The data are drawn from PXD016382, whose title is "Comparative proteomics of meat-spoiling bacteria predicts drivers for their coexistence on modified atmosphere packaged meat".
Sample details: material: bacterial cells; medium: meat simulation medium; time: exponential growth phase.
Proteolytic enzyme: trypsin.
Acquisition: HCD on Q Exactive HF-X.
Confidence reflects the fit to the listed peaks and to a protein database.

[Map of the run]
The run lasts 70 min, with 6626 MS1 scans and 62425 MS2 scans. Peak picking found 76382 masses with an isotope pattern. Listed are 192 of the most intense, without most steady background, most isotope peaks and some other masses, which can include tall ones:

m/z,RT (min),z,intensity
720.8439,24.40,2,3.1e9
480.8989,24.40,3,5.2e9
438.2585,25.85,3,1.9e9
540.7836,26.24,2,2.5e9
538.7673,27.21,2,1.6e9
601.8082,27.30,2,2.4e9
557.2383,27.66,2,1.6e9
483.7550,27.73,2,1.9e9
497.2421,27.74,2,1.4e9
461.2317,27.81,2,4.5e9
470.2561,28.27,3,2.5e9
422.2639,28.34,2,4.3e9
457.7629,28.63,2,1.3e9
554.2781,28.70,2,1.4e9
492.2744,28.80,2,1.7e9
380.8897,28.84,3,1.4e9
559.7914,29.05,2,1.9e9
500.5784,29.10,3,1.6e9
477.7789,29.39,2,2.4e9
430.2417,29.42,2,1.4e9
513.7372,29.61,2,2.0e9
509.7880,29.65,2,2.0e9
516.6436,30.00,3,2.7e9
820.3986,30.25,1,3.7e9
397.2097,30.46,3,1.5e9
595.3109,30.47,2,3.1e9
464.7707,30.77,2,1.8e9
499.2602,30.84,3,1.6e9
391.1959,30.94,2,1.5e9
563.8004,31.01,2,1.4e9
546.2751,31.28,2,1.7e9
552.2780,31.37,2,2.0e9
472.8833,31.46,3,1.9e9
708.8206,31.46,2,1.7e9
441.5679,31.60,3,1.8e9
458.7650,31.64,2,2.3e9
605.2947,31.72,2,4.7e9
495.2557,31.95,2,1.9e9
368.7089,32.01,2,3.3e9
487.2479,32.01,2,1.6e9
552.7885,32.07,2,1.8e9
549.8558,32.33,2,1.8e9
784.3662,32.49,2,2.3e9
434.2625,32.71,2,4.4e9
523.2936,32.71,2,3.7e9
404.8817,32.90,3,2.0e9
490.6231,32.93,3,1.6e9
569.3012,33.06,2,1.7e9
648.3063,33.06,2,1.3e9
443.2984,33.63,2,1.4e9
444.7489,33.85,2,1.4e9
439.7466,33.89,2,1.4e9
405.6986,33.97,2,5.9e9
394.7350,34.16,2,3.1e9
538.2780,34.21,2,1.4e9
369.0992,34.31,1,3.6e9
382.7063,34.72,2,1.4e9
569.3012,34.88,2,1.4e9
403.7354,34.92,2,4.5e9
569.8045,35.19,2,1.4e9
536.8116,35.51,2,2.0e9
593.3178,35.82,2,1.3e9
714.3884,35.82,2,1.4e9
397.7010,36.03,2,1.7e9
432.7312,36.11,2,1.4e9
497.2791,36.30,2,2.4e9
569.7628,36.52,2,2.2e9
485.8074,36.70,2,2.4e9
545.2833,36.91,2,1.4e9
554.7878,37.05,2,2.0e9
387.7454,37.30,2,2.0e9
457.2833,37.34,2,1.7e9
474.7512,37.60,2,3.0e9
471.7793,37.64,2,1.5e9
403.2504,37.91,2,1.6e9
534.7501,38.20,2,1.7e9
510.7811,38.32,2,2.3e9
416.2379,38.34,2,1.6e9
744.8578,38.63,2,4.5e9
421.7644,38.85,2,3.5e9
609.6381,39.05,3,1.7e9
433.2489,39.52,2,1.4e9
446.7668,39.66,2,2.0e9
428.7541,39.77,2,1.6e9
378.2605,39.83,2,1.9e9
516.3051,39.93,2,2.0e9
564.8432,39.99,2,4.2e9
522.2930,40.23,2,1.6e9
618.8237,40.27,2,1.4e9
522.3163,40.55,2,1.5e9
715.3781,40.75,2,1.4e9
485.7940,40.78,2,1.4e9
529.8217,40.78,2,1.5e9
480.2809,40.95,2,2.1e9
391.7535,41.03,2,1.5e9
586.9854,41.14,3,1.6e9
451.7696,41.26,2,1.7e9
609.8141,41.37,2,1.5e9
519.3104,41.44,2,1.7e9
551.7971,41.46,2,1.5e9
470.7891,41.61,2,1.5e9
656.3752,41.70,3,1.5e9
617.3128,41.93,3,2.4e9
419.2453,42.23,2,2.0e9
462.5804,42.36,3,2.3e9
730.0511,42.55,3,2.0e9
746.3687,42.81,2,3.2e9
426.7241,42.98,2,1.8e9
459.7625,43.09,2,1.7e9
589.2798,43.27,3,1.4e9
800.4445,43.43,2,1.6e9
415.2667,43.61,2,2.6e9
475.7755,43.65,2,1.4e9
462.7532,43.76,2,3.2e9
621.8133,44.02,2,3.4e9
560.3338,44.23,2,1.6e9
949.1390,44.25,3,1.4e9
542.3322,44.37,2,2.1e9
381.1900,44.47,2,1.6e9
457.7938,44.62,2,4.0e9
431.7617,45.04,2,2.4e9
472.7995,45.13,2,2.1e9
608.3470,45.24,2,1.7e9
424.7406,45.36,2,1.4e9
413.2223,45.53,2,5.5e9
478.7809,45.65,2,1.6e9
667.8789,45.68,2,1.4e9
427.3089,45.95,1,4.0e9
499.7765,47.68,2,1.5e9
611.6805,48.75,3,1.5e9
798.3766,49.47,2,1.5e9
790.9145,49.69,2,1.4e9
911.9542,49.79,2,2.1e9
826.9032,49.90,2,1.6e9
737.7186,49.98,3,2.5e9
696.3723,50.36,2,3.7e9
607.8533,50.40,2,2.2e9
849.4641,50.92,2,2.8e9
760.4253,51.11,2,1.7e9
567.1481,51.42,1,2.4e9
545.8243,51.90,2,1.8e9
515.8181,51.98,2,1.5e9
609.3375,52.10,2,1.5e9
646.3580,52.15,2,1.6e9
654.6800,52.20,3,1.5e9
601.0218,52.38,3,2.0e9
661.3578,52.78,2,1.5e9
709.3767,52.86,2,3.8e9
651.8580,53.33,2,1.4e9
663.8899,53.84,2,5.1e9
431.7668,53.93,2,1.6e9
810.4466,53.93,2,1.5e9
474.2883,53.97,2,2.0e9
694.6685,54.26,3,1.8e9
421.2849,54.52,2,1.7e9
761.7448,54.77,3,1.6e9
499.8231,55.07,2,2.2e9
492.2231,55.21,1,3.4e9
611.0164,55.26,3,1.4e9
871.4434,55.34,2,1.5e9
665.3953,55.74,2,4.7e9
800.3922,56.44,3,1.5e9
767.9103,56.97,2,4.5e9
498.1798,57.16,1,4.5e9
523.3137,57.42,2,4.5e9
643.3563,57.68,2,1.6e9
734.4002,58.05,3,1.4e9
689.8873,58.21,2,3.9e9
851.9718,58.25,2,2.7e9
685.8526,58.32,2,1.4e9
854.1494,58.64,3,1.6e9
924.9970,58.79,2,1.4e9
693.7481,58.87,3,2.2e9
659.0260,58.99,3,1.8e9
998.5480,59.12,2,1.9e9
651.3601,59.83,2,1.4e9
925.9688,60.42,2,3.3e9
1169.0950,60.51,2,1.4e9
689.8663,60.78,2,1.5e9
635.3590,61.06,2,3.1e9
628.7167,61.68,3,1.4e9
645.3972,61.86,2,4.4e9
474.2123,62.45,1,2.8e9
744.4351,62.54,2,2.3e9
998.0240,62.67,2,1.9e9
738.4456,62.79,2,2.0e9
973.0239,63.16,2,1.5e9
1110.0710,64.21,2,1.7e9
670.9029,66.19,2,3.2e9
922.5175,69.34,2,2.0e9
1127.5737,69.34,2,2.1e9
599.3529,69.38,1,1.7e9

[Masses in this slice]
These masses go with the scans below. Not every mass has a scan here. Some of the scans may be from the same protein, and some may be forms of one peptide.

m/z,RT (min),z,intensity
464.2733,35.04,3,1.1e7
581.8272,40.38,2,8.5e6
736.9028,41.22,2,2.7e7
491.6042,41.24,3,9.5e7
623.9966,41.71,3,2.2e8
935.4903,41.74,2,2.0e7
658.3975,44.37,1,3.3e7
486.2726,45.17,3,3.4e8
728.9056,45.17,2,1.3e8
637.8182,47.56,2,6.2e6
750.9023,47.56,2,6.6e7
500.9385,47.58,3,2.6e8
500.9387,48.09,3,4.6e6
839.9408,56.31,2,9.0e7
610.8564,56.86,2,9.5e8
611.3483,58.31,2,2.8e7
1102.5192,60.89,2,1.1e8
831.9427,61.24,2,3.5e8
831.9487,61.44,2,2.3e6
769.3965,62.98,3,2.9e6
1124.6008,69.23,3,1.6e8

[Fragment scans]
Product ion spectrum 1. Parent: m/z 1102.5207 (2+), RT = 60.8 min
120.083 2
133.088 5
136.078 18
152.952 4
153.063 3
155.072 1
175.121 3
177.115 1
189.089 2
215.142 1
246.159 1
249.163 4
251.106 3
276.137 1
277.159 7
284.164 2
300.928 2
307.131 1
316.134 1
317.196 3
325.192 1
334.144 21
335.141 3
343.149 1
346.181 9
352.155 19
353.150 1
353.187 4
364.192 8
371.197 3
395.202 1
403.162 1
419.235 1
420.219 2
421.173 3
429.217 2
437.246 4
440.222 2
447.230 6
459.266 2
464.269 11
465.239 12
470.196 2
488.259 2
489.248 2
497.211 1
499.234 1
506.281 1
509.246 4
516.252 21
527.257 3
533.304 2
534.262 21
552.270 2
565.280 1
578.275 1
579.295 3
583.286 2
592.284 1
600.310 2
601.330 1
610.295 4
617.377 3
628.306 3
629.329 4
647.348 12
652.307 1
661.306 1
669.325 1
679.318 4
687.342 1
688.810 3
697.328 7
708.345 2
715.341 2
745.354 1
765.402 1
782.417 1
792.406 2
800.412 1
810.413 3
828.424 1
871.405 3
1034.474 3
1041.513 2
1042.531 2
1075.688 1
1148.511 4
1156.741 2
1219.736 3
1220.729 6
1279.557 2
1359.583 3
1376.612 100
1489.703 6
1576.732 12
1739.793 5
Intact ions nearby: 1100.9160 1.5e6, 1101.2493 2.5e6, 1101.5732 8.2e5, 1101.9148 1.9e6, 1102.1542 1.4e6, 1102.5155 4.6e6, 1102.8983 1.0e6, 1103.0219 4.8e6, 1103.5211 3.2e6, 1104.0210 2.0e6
First choice: TSYLYSIPMNYYEDFAAR 0.99
Protein: Acetate kinase (ackA, A0AAW9K028)
Peak labels:
y11: 1376.612
b3-H2O: 334.144
b3: 352.155
Y immonium: 136.078
y13: 1576.732
b4: 465.239
y4: 464.269
internal-SYL-H2O: 346.181
internal-SYL: 364.192
internal-YL: 277.159
b6-H2O: 697.328
b4-H2O: 447.230
y12: 1489.703
y14: 1739.793
a4: 437.246
internal-YL-CO: 249.163
b5-H2O: 610.295
y9: 1148.511
internal-SY: 251.106
y7: 871.405
y5: 579.295
y11²⁺: 688.810
b5: 628.306
y1: 175.121
b7-H2O: 810.413
y8: 1034.474
internal-SYLY: 527.257
y11-NH3: 1359.583
y3: 317.196
b6: 715.341
y10: 1279.557
a5: 600.310
y6: 708.345
internal-YLY: 440.222
b2: 189.089
F immonium: 120.083
y2: 246.159
b7: 828.424
internal-PMN: 343.149
y12²⁺: 745.354
a6: 687.342

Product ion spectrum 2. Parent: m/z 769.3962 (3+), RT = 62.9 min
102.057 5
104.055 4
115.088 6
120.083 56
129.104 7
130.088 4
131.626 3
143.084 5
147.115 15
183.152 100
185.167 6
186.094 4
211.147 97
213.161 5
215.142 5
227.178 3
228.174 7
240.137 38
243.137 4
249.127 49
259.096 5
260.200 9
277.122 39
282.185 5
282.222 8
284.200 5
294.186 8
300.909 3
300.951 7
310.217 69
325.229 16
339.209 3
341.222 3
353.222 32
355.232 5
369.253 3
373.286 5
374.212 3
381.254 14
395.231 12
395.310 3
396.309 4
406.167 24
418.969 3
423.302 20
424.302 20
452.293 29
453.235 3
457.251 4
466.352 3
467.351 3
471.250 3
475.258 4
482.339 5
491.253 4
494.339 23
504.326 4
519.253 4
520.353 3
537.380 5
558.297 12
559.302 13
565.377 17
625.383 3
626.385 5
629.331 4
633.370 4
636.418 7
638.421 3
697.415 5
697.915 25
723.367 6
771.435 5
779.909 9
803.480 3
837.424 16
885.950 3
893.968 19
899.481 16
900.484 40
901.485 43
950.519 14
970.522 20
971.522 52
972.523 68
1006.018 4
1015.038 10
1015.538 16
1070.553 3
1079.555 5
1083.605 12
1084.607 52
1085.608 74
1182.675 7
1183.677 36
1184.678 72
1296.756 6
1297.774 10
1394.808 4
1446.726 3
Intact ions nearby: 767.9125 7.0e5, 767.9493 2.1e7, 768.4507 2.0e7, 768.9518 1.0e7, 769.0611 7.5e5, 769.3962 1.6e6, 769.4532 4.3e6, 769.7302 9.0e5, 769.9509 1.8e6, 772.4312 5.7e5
First choice: FEEILDINDHEFAVEMLLK selected as M+1 0.99
Protein: Acetate kinase (ackA, A0AAW9K028)
Peak labels:
F immonium: 120.083
a2: 249.127
b2: 277.122
b3: 406.167
y15²⁺: 893.968
y17²⁺ isotope: 1015.538
y14²⁺: 837.424
y1: 147.115
y16²⁺: 950.519
y17²⁺: 1015.038
y2: 260.200
y13²⁺: 779.909
y1-H2O: 129.104
y12²⁺: 723.367
y18²⁺: 1079.555
E immonium: 102.057
y3: 373.286
M immonium: 104.055
y17-H2O²⁺: 1006.018
y1-NH3: 130.088
b4: 519.253
a4: 491.253
y4: 504.326
y5: 633.370
y18-H2O²⁺: 1070.553
y7: 803.480

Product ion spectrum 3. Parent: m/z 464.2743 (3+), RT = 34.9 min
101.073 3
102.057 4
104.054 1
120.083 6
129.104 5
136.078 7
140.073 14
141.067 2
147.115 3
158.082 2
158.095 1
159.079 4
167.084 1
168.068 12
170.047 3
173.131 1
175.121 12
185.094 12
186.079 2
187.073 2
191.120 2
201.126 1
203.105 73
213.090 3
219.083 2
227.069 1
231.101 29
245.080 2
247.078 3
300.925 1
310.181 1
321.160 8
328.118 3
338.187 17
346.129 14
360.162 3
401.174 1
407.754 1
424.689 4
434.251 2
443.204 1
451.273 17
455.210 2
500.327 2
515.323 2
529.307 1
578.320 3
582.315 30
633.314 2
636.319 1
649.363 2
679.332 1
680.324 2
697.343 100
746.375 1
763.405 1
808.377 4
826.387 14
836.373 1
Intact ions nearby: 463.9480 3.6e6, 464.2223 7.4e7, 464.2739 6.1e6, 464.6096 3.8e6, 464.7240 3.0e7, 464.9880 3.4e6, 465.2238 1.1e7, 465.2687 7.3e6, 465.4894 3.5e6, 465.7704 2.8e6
First choice: TKTIAINAGSSSLK 0.90
Protein: Acetate kinase (ackA, A0AAW9K028)
Peak labels:
y1-H2O: 129.104
y6: 578.320
y1: 147.115
b5: 515.323
y7: 649.363
y8: 763.405
y8-NH3: 746.375
Probably mixed in: TEDMIYR/2 at m/z 464.22, with y1 175.121, b2 231.101, y2 338.187, b3 346.129, y3 451.273, y4 582.315, y5 697.343, y6 826.387

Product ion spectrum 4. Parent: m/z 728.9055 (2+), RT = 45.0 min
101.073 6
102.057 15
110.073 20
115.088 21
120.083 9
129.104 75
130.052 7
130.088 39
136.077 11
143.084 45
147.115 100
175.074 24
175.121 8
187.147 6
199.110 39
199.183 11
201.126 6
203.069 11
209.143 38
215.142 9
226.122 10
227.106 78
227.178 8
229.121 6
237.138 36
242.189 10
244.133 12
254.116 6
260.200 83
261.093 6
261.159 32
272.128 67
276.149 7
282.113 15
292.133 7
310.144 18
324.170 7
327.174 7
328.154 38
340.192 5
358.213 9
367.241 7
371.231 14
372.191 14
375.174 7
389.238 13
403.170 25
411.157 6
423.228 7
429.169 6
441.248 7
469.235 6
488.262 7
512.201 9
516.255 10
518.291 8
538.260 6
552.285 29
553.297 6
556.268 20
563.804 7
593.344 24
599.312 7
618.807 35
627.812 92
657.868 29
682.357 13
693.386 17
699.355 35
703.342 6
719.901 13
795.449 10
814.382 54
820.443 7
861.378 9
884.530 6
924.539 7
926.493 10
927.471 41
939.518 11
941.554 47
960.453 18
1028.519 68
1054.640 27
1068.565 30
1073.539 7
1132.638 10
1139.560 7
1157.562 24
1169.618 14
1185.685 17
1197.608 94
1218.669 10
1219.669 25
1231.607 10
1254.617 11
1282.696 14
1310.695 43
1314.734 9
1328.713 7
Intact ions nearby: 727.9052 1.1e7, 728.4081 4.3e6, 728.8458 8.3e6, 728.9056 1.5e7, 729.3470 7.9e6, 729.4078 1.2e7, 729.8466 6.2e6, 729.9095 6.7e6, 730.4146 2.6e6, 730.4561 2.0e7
First choice: AAEMLGRPLEELK 0.99
Protein: Acetate kinase (ackA, A0AAW9K028)
Peak labels:
y1: 147.115
b11: 1197.608
y2: 260.200
y1-H2O: 129.104
b3: 272.128
y8: 941.554
b2: 143.084
b12: 1310.695
y1-NH3: 130.088
b10: 1068.565
y11²⁺: 657.868
y9: 1054.640
b4: 403.170
y10²⁺: 593.344
a2: 115.088
y10: 1185.685
y12²⁺: 693.386
E immonium: 102.057
a11: 1169.618
y3-H2O: 371.231
a12: 1282.696
parent-H2O²⁺: 719.901
a3: 244.133
b9: 939.518
y2-H2O: 242.189
b5: 516.255
y11: 1314.734
y4: 518.291
a4: 375.174
a5: 488.262
b11²⁺: 599.312
b3-H2O: 254.116
internal-PLEE: 469.235
y7: 884.530
internal-PLE: 340.192
Probably mixed in: DSPETLDFYQNK/2 at m/z 728.84, with b2 203.069, y2 261.159, b4 429.169, y4 552.285, y5 699.355, y6 814.382, y7 927.471, y8 1028.519, y9 1157.562, y10 1254.617

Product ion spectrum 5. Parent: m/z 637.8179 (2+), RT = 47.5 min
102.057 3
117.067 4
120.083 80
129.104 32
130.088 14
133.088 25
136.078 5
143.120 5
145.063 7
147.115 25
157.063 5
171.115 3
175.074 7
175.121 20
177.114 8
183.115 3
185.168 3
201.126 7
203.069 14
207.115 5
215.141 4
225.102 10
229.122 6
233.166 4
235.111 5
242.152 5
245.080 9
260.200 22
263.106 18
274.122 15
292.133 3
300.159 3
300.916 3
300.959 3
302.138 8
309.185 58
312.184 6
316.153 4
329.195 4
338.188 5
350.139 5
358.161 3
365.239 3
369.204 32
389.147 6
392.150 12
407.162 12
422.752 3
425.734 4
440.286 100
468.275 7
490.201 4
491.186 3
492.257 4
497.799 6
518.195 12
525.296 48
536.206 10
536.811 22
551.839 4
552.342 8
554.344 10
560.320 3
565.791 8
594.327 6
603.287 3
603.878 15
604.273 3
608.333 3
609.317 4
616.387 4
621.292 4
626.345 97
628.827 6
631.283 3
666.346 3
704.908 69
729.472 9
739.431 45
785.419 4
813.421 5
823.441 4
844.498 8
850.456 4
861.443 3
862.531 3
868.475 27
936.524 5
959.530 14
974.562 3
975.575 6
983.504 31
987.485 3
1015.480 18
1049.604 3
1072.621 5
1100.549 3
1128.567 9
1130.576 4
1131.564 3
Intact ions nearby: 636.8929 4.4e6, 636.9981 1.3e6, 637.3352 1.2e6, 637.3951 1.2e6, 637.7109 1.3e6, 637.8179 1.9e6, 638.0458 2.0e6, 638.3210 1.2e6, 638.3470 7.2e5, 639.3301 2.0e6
First choice: GSFDEITGVGHR 0.99
Protein: Acetate kinase (ackA, A0AAW9K028)
Peak labels:
y6: 626.345
F immonium: 120.083
y5: 525.296
y7: 739.431
y3: 369.204
y9: 983.504
y8: 868.475
y1: 175.121
b3-H2O: 274.122
b4: 407.162
internal-FDE: 392.150
b5-H2O: 518.195
b5: 536.206
y10²⁺: 565.791
b2: 145.063
y4: 468.275
b4-H2O: 389.147
y2: 312.184
internal-SFD: 350.139
y10: 1130.576
y9²⁺: 492.257
y6-NH3: 609.317
a2: 117.067
y8-H2O²⁺: 425.734
b6-H2O: 631.283
b3: 292.133
y6-H2O: 608.333
E immonium: 102.057

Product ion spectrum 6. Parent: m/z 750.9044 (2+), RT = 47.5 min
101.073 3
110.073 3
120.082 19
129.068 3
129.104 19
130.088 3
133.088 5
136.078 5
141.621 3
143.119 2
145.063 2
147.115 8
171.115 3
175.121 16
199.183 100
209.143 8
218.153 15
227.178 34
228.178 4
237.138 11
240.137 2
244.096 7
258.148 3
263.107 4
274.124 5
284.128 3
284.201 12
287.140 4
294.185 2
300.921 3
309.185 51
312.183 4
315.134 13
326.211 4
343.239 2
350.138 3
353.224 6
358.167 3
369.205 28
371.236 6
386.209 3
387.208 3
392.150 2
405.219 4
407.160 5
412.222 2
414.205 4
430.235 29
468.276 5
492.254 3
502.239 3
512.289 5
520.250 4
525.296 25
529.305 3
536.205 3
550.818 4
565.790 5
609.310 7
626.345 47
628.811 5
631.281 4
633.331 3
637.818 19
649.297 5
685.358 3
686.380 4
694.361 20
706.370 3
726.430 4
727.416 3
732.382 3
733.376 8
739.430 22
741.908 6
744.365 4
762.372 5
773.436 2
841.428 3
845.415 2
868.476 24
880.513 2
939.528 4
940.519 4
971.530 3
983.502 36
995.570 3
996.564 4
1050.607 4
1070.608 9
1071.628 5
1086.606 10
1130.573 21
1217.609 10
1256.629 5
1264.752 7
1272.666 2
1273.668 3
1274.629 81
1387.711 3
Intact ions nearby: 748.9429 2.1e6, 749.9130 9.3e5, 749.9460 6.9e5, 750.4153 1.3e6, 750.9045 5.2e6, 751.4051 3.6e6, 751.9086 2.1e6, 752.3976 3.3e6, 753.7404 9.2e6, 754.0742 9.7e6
Against scan 5, this peptide measures about 226.17 Da heavier. The two peak together, so the shorter may have broken off the longer in the ion source. Recurring here: scan 5's y5, y6, y7, y8, y9, y9²⁺, y10 and y10²⁺. Shifted by that mass: that scan's b2 to 371.236 (b4 here), b4 to 633.331 (b6 here), b5 to 762.372 (b7 here).
First choice: IIGSFDEITGVGHR 0.99
Protein: Acetate kinase (ackA, A0AAW9K028)
Peak labels:
a2: 199.183
y12: 1274.629
y6: 626.345
y9: 983.502
b2: 227.178
y3: 369.205
y5: 525.296
y8: 868.476
y7: 739.430
y10: 1130.573
y13²⁺: 694.361
y12²⁺: 637.818
F immonium: 120.082
y1: 175.121
b3: 284.201
y11: 1217.609
y11²⁺: 609.310
b4-H2O: 353.224
b4: 371.236
y12-H2O²⁺: 628.811
y4: 468.276
internal-GSFD: 407.160
y12-H2O: 1256.629
y10²⁺: 565.790
b7: 762.372
y2: 312.183
internal-IGSF: 405.219
b7-H2O: 744.365
internal-FD: 263.107
internal-IG: 171.115
y13-H2O²⁺: 685.358
y13: 1387.711
internal-SFD: 350.138
H immonium: 110.073
internal-DEI: 358.167
internal-IGS: 258.148
b6: 633.331
y9²⁺: 492.254
a4: 343.239
internal-IGS-H2O: 240.137
internal-GS: 145.063
internal-IG-CO: 143.119
internal-FDE: 392.150
Probably mixed in: GADAVFNVTIHEVK/2 at m/z 750.41, with b2 129.068, y1 147.115, b3 244.096, b4 315.134, b5 414.205, y4 512.289, y9 1086.606

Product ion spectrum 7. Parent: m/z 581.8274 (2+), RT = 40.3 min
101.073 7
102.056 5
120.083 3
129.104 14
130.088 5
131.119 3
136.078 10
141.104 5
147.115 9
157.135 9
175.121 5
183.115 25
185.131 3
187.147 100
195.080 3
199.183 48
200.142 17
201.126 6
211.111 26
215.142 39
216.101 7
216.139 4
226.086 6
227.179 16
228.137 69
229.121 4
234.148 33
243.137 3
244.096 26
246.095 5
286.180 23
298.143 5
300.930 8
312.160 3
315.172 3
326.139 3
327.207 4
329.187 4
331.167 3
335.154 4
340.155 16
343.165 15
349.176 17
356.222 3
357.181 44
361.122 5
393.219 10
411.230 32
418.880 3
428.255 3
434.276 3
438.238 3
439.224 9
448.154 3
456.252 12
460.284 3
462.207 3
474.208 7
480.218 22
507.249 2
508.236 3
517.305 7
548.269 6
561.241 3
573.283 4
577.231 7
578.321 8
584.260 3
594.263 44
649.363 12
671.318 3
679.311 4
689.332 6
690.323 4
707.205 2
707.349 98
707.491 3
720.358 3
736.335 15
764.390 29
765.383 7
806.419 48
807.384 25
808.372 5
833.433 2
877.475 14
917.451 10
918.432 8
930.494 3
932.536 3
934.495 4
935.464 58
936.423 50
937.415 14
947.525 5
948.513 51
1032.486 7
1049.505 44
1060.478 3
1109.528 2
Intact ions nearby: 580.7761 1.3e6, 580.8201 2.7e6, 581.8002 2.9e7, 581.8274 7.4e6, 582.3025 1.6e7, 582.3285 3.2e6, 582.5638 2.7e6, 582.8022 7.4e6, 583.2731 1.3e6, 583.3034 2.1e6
Compared with scan 3, this peptide measures about 228.16 Da lighter. Recurring here: scan 3's y1, y6 and y7.
First choice: TIAIN[Deamidated]AGSSSLK 0.95
Protein: Acetate kinase (ackA, A0AAW9K028)
Peak labels:
a2: 187.147
y10: 948.513
internal-IN[Deamidated]AG: 357.181
b2: 215.142
y8: 764.390
internal-N[Deamidated]AG: 244.096
b3: 286.180
y1-H2O: 129.104
y9: 877.475
y7: 649.363
y1: 147.115
y6: 578.321
internal-AGS: 216.101
y1-NH3: 130.088
y10-H2O: 930.494

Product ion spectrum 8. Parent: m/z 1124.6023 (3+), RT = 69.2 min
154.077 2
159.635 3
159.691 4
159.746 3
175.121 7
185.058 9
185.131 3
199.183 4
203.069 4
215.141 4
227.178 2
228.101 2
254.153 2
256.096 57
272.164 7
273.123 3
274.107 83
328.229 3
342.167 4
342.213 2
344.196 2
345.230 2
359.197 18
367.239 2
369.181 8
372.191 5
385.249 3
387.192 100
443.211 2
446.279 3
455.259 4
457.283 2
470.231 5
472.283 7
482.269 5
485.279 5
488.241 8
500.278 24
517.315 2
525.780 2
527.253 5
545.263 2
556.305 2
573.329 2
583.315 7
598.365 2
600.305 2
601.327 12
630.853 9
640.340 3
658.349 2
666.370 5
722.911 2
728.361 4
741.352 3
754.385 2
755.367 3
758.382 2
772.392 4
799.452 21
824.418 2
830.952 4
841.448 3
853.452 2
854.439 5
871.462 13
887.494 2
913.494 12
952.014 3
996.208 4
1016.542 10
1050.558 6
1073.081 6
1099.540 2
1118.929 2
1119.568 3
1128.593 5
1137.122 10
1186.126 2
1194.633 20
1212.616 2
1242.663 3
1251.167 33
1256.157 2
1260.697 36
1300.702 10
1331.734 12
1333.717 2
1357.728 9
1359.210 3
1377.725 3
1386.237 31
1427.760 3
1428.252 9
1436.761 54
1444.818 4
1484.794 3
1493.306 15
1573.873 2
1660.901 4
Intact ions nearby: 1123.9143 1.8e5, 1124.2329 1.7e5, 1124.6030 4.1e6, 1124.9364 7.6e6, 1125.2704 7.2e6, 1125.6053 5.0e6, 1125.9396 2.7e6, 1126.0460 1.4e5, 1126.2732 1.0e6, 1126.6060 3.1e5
First choice: DSALITGNVLDQIEELSELAPLHNPANATGIR 0.99
Protein: Acetate kinase (ackA, A0AAW9K028)
Peak labels:
b4: 387.192
b3: 274.107
b3-H2O: 256.096
y27²⁺: 1436.761
y12: 1260.697
y23²⁺: 1251.167
y26²⁺: 1386.237
b5: 500.278
y8: 799.452
y22²⁺: 1194.633
a4: 359.197
y28²⁺: 1493.306
b9: 871.462
y9: 913.494
b6: 601.327
y13: 1331.734
y19²⁺: 1016.542
y21²⁺: 1137.122
y24²⁺: 1300.702
b2-H2O: 185.058
y25²⁺: 1357.728
y12²⁺: 630.853
b27²⁺: 1428.252
b4-H2O: 369.181
a5: 472.283
y1: 175.121
internal-SAL: 272.164
b6-H2O: 583.315
y10: 1050.558
y20²⁺: 1073.081
y13²⁺: 666.370
y21-NH3²⁺: 1128.593
internal-TGNV: 372.191
b5-H2O: 482.269
b9-NH3: 854.439
y16²⁺: 830.952
internal-IT: 215.141
internal-LI-CO: 199.183
y16: 1660.901
b2: 203.069
y14: 1444.818
b8: 772.392
b8-NH3: 755.367
y18²⁺: 952.014
y27-H2O²⁺: 1427.760
b7-H2O: 640.340
y4: 446.279
internal-SALI: 385.249
y26-NH3²⁺: 1377.725
y28-NH3²⁺: 1484.794
internal-TGN: 273.123
internal-AL: 185.131
internal-LIT: 328.229
y17²⁺: 887.494
parent-NH3³⁺: 1118.929
b7: 658.349
y15: 1573.873
internal-LI: 227.178
y3: 345.230
y5: 517.315
b9-H2O: 853.452
a6: 573.329
internal-SAL-H2O: 254.153
b8-H2O: 754.385
y10²⁺: 525.780
y14²⁺: 722.911

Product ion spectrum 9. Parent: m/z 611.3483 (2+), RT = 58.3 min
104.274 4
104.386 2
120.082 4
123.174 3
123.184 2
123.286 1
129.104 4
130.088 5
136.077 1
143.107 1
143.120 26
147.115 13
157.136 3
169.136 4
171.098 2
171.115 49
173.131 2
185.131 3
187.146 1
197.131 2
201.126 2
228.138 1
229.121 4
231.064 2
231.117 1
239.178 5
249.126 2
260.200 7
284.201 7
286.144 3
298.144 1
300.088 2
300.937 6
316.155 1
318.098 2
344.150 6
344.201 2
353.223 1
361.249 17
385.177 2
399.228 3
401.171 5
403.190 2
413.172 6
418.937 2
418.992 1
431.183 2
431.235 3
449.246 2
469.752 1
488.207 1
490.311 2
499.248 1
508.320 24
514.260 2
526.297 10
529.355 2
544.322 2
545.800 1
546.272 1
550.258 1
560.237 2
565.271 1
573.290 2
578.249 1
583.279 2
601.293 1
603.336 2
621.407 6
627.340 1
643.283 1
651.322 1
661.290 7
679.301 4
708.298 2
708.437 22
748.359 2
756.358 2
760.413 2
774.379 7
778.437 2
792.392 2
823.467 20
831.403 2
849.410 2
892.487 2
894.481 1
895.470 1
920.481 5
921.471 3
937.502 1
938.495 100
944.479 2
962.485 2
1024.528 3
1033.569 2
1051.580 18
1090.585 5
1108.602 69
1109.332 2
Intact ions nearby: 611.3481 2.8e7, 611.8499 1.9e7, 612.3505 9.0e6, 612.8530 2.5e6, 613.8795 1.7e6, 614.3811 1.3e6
First choice: IGLN[Deamidated]DSIFTIK 0.99
Protein: Acetate kinase (ackA, A0AAW9K028)
Peak labels:
y8: 938.495
y10: 1108.602
b2: 171.115
a2: 143.120
y4: 508.320
y6: 708.437
y7: 823.467
y9: 1051.580
y3: 361.249
y1: 147.115
y9²⁺: 526.297
y2: 260.200
b3: 284.201
y5: 621.407
internal-LN[Deamidated]D: 344.150
y8-H2O: 920.481
internal-GLN[Deamidated]D: 401.171
y1-NH3: 130.088
y10-H2O: 1090.585
y1-H2O: 129.104
F immonium: 120.082
internal-LN[Deamidated]: 229.121
b4: 399.228
y8-NH3: 921.471
internal-GLN[Deamidated]: 286.144
internal-N[Deamidated]D: 231.064
internal-LN[Deamidated]DS: 431.183
internal-N[Deamidated]DS: 318.098
internal-SI: 201.126
b9-H2O: 944.479
y4-H2O: 490.311
b5: 514.260
y9-H2O: 1033.569
internal-FT: 249.126
b6-H2O: 583.279
internal-SIFT: 449.246
internal-N[Deamidated]DS-H2O: 300.088
internal-SI-CO: 173.131
b6: 601.293
internal-FT-H2O: 231.117
y10-H2O²⁺: 545.800
internal-DSI-H2O: 298.144
y8²⁺: 469.752
internal-DSI: 316.155

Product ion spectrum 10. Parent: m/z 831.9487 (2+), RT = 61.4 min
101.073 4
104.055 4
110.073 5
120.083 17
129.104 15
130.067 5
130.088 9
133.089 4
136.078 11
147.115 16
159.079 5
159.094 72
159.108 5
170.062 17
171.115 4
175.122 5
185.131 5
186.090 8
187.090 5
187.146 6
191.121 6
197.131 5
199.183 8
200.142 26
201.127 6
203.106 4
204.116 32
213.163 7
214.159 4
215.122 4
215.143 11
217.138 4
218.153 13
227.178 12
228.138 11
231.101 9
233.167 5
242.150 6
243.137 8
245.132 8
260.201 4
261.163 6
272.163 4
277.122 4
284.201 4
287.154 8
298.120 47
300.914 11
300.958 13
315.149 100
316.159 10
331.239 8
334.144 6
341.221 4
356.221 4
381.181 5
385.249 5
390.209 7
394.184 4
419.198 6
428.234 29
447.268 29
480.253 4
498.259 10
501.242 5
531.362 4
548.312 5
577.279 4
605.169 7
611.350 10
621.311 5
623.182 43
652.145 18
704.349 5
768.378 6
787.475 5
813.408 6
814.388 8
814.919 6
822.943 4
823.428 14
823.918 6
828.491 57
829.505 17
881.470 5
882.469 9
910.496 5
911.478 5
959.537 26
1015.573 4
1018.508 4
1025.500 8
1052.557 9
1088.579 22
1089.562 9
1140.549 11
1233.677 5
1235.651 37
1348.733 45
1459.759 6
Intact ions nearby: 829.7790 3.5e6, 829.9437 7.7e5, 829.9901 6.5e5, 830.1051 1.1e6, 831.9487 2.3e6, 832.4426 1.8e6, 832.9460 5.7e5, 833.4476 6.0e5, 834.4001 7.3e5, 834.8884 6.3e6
First choice: WQLFEMPAETVIAK 0.90
Protein: Acetate kinase (ackA, A0AAW9K028)
Peak labels:
b2: 315.149
W immonium: 159.094
y8: 828.491
b2-NH3: 298.120
y12: 1348.733
y11: 1235.651
b3: 428.234
y9: 959.537
y2-H2O: 200.142
y10: 1088.579
F immonium: 120.083
y1: 147.115
y1-H2O: 129.104
parent-NH3²⁺: 823.428
y2: 218.153
internal-PAETV: 498.259
internal-PAETVI: 611.350
y1-NH3: 130.088
internal-ET: 231.101
y3: 331.239
a2: 287.154
internal-LFE: 390.209
internal-VI: 213.163
y13-NH3: 1459.759
y2-NH3: 201.127
internal-LF: 261.163
b5: 704.349
internal-IA: 185.131
internal-TVIA: 385.249
internal-LF-CO: 233.167
internal-FE: 277.122
y5: 531.362
internal-ET-CO: 203.106
M immonium: 104.055
Q immonium: 101.073
parent-H2O²⁺: 822.943
internal-VIA: 284.201

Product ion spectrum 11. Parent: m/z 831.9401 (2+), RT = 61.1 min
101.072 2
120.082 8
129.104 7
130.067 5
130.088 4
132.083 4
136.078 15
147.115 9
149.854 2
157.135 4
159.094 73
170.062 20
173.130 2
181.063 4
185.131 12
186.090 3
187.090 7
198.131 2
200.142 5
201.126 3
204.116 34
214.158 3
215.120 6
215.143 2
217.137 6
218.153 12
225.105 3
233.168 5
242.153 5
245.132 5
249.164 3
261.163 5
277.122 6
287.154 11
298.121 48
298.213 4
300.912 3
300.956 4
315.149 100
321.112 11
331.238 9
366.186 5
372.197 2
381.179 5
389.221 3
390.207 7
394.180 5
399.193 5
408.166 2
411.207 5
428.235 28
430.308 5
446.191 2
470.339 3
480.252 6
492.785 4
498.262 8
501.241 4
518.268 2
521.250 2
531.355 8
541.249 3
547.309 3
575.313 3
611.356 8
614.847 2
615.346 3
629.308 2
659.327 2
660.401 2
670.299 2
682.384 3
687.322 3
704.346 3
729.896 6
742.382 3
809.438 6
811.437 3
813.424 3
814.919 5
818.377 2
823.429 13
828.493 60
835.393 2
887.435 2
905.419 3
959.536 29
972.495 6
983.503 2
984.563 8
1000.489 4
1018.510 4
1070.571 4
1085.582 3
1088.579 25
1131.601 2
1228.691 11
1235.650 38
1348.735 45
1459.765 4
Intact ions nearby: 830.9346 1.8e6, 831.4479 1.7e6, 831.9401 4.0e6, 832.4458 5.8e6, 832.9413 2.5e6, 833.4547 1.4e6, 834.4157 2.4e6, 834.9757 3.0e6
The same precursor as scan 10 and at about the same time. Recurring here: that scan's y2, y3, y5, y8, y9, y10, y11 and y12.
First choice: WQLFEMPAETVIAK 0.99
Protein: Acetate kinase (ackA, A0AAW9K028)
Peak labels:
b2: 315.149
W immonium: 159.094
y8: 828.493
b2-NH3: 298.121
y12: 1348.735
y11: 1235.650
y9: 959.536
b3: 428.235
y10: 1088.579
parent-NH3²⁺: 823.429
y2: 218.153
internal-IA: 185.131
a2: 287.154
y3: 331.238
y1: 147.115
internal-PAETV: 498.262
F immonium: 120.082
y5: 531.355
internal-LFE: 390.207
y1-H2O: 129.104
internal-FE: 277.122
y13-H2O²⁺: 729.896
b3-NH3: 411.207
internal-LF: 261.163
internal-QL: 242.153
y4: 430.308
y2-H2O: 200.142
internal-LF-CO: 233.168
internal-PAET: 399.193
internal-IA-CO: 157.135
y1-NH3: 130.088
y13-NH3: 1459.765
y10-H2O: 1070.571
b5-NH3: 687.322
internal-QL-CO: 214.158
b5: 704.346
internal-QLF: 389.221
y2-NH3: 201.126
internal-LFE-H2O: 372.197
internal-LFEM: 521.250
b6: 835.393
internal-QLFE: 518.268
Q immonium: 101.072
internal-FEM: 408.166
y6: 660.401

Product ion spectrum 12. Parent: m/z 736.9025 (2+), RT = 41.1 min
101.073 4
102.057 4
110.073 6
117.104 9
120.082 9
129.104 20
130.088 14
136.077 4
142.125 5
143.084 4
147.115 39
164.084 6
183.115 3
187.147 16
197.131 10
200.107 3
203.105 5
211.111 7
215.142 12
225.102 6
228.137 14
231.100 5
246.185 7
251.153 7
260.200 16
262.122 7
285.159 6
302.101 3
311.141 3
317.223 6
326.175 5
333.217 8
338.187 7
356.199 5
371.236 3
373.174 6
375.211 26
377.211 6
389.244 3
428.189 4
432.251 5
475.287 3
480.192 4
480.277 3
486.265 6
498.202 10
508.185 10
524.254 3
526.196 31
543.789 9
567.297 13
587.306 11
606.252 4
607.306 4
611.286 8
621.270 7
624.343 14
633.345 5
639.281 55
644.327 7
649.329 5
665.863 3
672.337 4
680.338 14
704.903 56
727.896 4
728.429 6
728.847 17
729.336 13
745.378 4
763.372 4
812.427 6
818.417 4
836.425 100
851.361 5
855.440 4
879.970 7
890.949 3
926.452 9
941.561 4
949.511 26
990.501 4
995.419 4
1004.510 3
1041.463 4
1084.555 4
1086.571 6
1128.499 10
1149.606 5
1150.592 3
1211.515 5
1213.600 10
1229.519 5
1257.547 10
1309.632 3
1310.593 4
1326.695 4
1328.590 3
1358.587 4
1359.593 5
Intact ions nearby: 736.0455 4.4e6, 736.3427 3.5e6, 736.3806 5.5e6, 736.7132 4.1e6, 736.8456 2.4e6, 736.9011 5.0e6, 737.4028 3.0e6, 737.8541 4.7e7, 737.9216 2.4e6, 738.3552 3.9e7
Against scan 4, this peptide measures about 15.99 Da heavier. Recurring here: that scan's b2, y1, y2 and y8. Moved by the same mass, divided by the ion's charge: that scan's b10 to 1084.555, b11 to 1213.600, b11²⁺ to 607.306, b12 to 1326.695, y11²⁺ to 665.863.
First choice: AAEM[Oxidation]LGRPLEELK 0.90
Protein: Acetate kinase (ackA, A0AAW9K028)
Peak labels:
parent-CH4SO²⁺: 704.903
y1: 147.115
y1-H2O: 129.104
y2: 260.200
y1-NH3: 130.088
b11: 1213.600
y6: 728.429
b11-CH4SO: 1149.606
b11²⁺: 607.306
b12: 1326.695
b7: 745.378
y8: 941.561
E immonium: 102.057
b10: 1084.555
b2: 143.084
parent-H2O²⁺: 727.896
y3-H2O: 371.236
y3: 389.244
y11²⁺: 665.863

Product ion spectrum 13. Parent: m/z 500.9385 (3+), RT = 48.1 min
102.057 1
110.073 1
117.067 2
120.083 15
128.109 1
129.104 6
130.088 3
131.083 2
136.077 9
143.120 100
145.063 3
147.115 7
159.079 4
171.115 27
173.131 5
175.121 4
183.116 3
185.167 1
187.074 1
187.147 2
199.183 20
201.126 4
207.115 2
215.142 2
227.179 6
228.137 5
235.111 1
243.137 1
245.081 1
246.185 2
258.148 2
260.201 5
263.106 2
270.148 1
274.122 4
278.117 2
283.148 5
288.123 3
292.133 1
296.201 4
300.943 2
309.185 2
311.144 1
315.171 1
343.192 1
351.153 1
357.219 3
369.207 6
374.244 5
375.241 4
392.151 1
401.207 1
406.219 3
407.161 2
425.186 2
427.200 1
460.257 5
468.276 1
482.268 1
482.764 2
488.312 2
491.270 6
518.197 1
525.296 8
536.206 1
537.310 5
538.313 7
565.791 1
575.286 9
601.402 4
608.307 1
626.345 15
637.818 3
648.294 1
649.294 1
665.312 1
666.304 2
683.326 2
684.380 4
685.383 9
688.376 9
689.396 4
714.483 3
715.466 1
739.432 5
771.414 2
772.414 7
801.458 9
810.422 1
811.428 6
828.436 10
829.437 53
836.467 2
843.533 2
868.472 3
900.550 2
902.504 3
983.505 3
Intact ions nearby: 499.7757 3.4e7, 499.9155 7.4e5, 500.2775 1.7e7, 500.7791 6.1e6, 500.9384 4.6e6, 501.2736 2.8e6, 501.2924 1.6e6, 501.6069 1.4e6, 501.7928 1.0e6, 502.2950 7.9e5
The same neutral mass as scan 6, at another charge. The peaks in common include that scan's y4, y5, y6, y7, y8, y9, y10²⁺ and y12²⁺.
First choice: IIGSFDEITGVGHR 0.99
Protein: Acetate kinase (ackA, A0AAW9K028)
Peak labels:
a2: 199.183
y6: 626.345
F immonium: 120.083
y5: 525.296
b2: 227.179
y3: 369.207
y7: 739.432
y1: 175.121
y9: 983.505
y12²⁺: 637.818
y8: 868.472
y4: 468.276
E immonium: 102.057
y10²⁺: 565.791
H immonium: 110.073
Probably mixed in: TGELLIEVK/2 at m/z 501.31, with y1 147.115, b2 159.079, y2 246.185, b3 288.123, b4 401.207, y4 488.312, y5 601.402, y6 714.483, y7 843.533, y8 900.550

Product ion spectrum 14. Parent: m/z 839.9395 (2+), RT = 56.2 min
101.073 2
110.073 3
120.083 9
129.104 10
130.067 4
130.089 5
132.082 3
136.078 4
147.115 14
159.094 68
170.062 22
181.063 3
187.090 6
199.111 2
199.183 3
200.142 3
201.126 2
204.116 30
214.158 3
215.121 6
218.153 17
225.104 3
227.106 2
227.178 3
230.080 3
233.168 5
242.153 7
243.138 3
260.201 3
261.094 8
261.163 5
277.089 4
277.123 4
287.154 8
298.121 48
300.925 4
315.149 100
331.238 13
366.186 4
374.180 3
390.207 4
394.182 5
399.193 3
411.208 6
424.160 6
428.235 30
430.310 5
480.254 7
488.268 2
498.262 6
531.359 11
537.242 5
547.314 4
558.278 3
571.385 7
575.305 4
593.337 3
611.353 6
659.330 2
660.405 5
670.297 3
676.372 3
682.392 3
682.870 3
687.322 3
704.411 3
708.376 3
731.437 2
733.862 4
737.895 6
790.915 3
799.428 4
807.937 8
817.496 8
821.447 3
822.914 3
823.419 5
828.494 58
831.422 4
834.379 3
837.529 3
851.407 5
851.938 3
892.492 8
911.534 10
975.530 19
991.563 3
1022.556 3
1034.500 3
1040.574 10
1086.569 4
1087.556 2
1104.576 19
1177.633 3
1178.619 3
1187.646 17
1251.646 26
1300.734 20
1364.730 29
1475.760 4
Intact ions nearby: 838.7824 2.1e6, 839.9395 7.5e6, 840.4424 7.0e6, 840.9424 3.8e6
Relative to scan 10, this peptide measures about 15.98 Da heavier. The peaks in common include that scan's b2, b3, y1, y2, y3, y5 and y8. Moved by the same mass: that scan's y9 to 975.530, y10 to 1104.576, y11 to 1251.646, y12 to 1364.730.
First choice: WQLFEM[Oxidation]PAETVIAK 0.99
Protein: Acetate kinase (ackA, A0AAW9K028)
Peak labels:
b2: 315.149
W immonium: 159.094
y8: 828.494
b2-NH3: 298.121
b3: 428.235
y12: 1364.730
y11: 1251.646
y12-CH4SO: 1300.734
y9: 975.530
y10: 1104.576
y2: 218.153
y11-CH4SO: 1187.646
y1: 147.115
y3: 331.238
y5: 531.359
y10-CH4SO: 1040.574
y9-CH4SO: 911.534
y1-H2O: 129.104
F immonium: 120.083
a2: 287.154
parent-CH4SO²⁺: 807.937
internal-QL: 242.153
internal-FEM[Oxidation]: 424.160
internal-PAETV: 498.262
b3-NH3: 411.208
y13-H2O²⁺: 737.895
internal-LF-CO: 233.168
y4: 430.310
y6: 660.405
y1-NH3: 130.089
internal-LF: 261.163
internal-LFEM[Oxidation]: 537.242
internal-FE: 277.123
internal-EM[Oxidation]: 277.089
a4: 547.314
y13-NH3: 1475.760
b4: 575.305
internal-LFE: 390.207
parent-NH3²⁺: 831.422
y10-H2O: 1086.569
y12²⁺: 682.870
b5-NH3: 687.322
internal-PAET: 399.193
internal-QL-CO: 214.158
y2-H2O: 200.142
b4-NH3: 558.278
y2-NH3: 201.126
y9²⁺: 488.268
y7: 731.437
Q immonium: 101.073
y10-NH3: 1087.556

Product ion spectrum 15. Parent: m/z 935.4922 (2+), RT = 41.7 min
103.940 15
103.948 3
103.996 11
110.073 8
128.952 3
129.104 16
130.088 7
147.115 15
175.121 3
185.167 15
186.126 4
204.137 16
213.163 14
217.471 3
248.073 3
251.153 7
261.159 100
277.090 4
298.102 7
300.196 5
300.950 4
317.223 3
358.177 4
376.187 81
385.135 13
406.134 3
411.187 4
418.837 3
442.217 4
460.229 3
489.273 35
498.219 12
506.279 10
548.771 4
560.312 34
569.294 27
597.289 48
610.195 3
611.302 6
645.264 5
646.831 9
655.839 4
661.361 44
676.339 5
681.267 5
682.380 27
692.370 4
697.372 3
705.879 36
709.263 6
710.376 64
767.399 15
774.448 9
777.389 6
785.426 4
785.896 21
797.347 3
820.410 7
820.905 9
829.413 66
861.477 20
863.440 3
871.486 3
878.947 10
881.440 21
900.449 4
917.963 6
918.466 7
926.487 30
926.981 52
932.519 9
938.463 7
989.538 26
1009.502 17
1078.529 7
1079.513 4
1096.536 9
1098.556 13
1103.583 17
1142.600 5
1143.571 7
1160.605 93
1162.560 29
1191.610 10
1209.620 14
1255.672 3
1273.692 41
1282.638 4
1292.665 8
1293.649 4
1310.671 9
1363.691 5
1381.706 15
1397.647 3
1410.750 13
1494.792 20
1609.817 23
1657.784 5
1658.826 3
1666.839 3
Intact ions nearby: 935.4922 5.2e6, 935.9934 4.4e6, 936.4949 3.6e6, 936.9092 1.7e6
First choice: LVSC[Carbamidomethyl]HLGNGASITAIDGGK 0.99
Protein: Acetate kinase (ackA, A0AAW9K028)
Peak labels:
y3: 261.159
y13: 1160.605
y4: 376.187
y17²⁺: 829.413
b6: 710.376
parent-NH3²⁺: 926.981
b5: 597.289
y7: 661.361
y14: 1273.692
y15²⁺: 705.879
y5: 489.273
y6: 560.312
parent-H2O²⁺: 926.487
a6: 682.380
a5: 569.294
y11: 989.538
b16: 1609.817
y16²⁺: 785.896
b8: 881.440
y9: 861.477
b15: 1494.792
y12: 1103.583
b10: 1009.502
y1-H2O: 129.104
y2: 204.137
y1: 147.115
b7: 767.399
a2: 185.167
b14: 1381.706
b12: 1209.620
b2: 213.163
internal-SC[Carbamidomethyl]H: 385.135
y15: 1410.750
internal-SC[Carbamidomethyl]HL: 498.219
y18²⁺: 878.947
b12-H2O: 1191.610
b13: 1310.671
b13-H2O²⁺: 646.831
b11: 1096.536
y17-NH3²⁺: 820.905
y10: 932.519
y8: 774.448
H immonium: 110.073
b13-H2O: 1292.665
y17-H2O²⁺: 820.410
internal-HL: 251.153
y1-NH3: 130.088
b9: 938.463
y13-NH3: 1143.571
b11-H2O: 1078.529
internal-C[Carbamidomethyl]H: 298.102
y16-NH3²⁺: 777.389
b14-H2O: 1363.691
b3: 300.196
y13-H2O: 1142.600
b4-H2O: 442.217
y2-H2O: 186.126
y4-H2O: 358.177
b13²⁺: 655.839
b6-H2O: 692.370
internal-C[Carbamidomethyl]HL: 411.187
b11²⁺: 548.771
b13-NH3: 1293.649
b11-NH3: 1079.513
b4: 460.229
y14-H2O: 1255.672
b17: 1666.839
y15-NH3²⁺: 697.372
internal-SC[Carbamidomethyl]: 248.073

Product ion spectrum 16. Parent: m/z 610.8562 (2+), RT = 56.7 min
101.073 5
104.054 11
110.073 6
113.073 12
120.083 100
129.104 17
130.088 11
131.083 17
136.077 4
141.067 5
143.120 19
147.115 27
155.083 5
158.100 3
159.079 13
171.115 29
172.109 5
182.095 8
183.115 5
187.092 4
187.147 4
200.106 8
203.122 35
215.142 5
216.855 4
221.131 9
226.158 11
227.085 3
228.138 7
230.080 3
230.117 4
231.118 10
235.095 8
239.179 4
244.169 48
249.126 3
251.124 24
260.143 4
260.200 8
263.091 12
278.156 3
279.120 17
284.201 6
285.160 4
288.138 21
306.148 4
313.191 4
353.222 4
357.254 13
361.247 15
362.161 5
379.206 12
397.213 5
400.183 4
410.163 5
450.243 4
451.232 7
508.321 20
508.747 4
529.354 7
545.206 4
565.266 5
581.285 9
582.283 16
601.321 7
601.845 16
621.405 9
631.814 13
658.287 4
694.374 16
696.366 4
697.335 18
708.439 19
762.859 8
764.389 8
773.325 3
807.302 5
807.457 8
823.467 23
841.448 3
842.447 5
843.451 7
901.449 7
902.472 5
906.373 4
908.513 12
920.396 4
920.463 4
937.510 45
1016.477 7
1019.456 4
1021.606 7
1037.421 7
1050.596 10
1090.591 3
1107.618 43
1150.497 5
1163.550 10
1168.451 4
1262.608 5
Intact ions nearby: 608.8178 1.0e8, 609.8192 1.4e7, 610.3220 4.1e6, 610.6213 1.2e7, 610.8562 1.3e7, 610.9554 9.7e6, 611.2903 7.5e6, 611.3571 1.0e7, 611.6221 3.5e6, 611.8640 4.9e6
Against scan 9, the neutral mass is about 0.98 Da lighter. Shared peaks include that scan's b3, y1, y2, y3, y4, y5, y6 and y7. Moved by the same mass: that scan's y8 to 937.510, y9 to 1050.596, y10 to 1107.618.
First choice: IGLNDSIFTIK 0.99
Protein: Acetate kinase (ackA, A0AAW9K028)
Peak labels:
F immonium: 120.083
y8: 937.510
y10: 1107.618
b2: 171.115
y1: 147.115
y7: 823.467
y4: 508.321
y6: 708.439
a2: 143.120
y1-H2O: 129.104
parent-H2O²⁺: 601.845
y3: 361.247
y1-NH3: 130.088
internal-FT-H2O: 231.118
y9: 1050.596
internal-FT-CO: 221.131
y5: 621.405
y2: 260.200
internal-LN: 228.138
b3: 284.201
internal-TI: 215.142
b8-H2O: 842.447
internal-GLN: 285.160
internal-TI-CO: 187.147
b7-NH3: 696.366
internal-FT: 249.126
y10-NH3: 1090.591
internal-ND: 230.080
Probably mixed in: GTFMMVFDHYEDLPK/3 at m/z 610.62, with b2 159.079, y2 244.169, b3 306.148, y3 357.254, y6 764.389, y7 901.449, y8 1016.477, y9 1163.550

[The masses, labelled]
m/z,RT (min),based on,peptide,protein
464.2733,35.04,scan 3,TKTIAINAGSSSLK,ackA
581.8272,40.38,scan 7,TIAIN[Deamidated]AGSSSLK,ackA
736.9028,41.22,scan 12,AAEM[Oxidation]LGRPLEELK,ackA
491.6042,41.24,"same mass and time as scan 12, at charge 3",AAEM[Oxidation]LGRPLEELK,ackA
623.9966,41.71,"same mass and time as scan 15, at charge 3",LVSC[Carbamidomethyl]HLGNGASITAIDGGK,ackA
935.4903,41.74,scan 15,LVSC[Carbamidomethyl]HLGNGASITAIDGGK,ackA
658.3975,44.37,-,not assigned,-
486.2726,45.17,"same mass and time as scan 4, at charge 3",AAEMLGRPLEELK,ackA
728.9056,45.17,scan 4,AAEMLGRPLEELK,ackA
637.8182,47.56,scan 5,GSFDEITGVGHR,ackA
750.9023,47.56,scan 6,IIGSFDEITGVGHR,ackA
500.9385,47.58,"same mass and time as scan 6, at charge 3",IIGSFDEITGVGHR,ackA
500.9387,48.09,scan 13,IIGSFDEITGVGHR,ackA
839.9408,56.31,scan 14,WQLFEM[Oxidation]PAETVIAK,ackA
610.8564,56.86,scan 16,IGLNDSIFTIK,ackA
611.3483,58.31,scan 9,IGLN[Deamidated]DSIFTIK,ackA
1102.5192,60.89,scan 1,TSYLYSIPMNYYEDFAAR,ackA
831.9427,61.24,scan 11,WQLFEMPAETVIAK,ackA
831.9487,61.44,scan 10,WQLFEMPAETVIAK,ackA
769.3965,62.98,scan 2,FEEILDINDHEFAVEMLLK selected as M+1,ackA
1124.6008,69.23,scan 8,DSALITGNVLDQIEELSELAPLHNPANATGIR,ackA

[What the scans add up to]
- Scans 1, 2, 3, 4, 5, 6, 7, 8, 9, 10, 11, 12, 13, 14, 15 and 16: 11 peptides of Acetate kinase (ackA, A0AAW9K028). These scans cover residues 2-29, 35-45, 52-70, 77-90, 100-131, 157-174 and 190-221 of its 396 residues.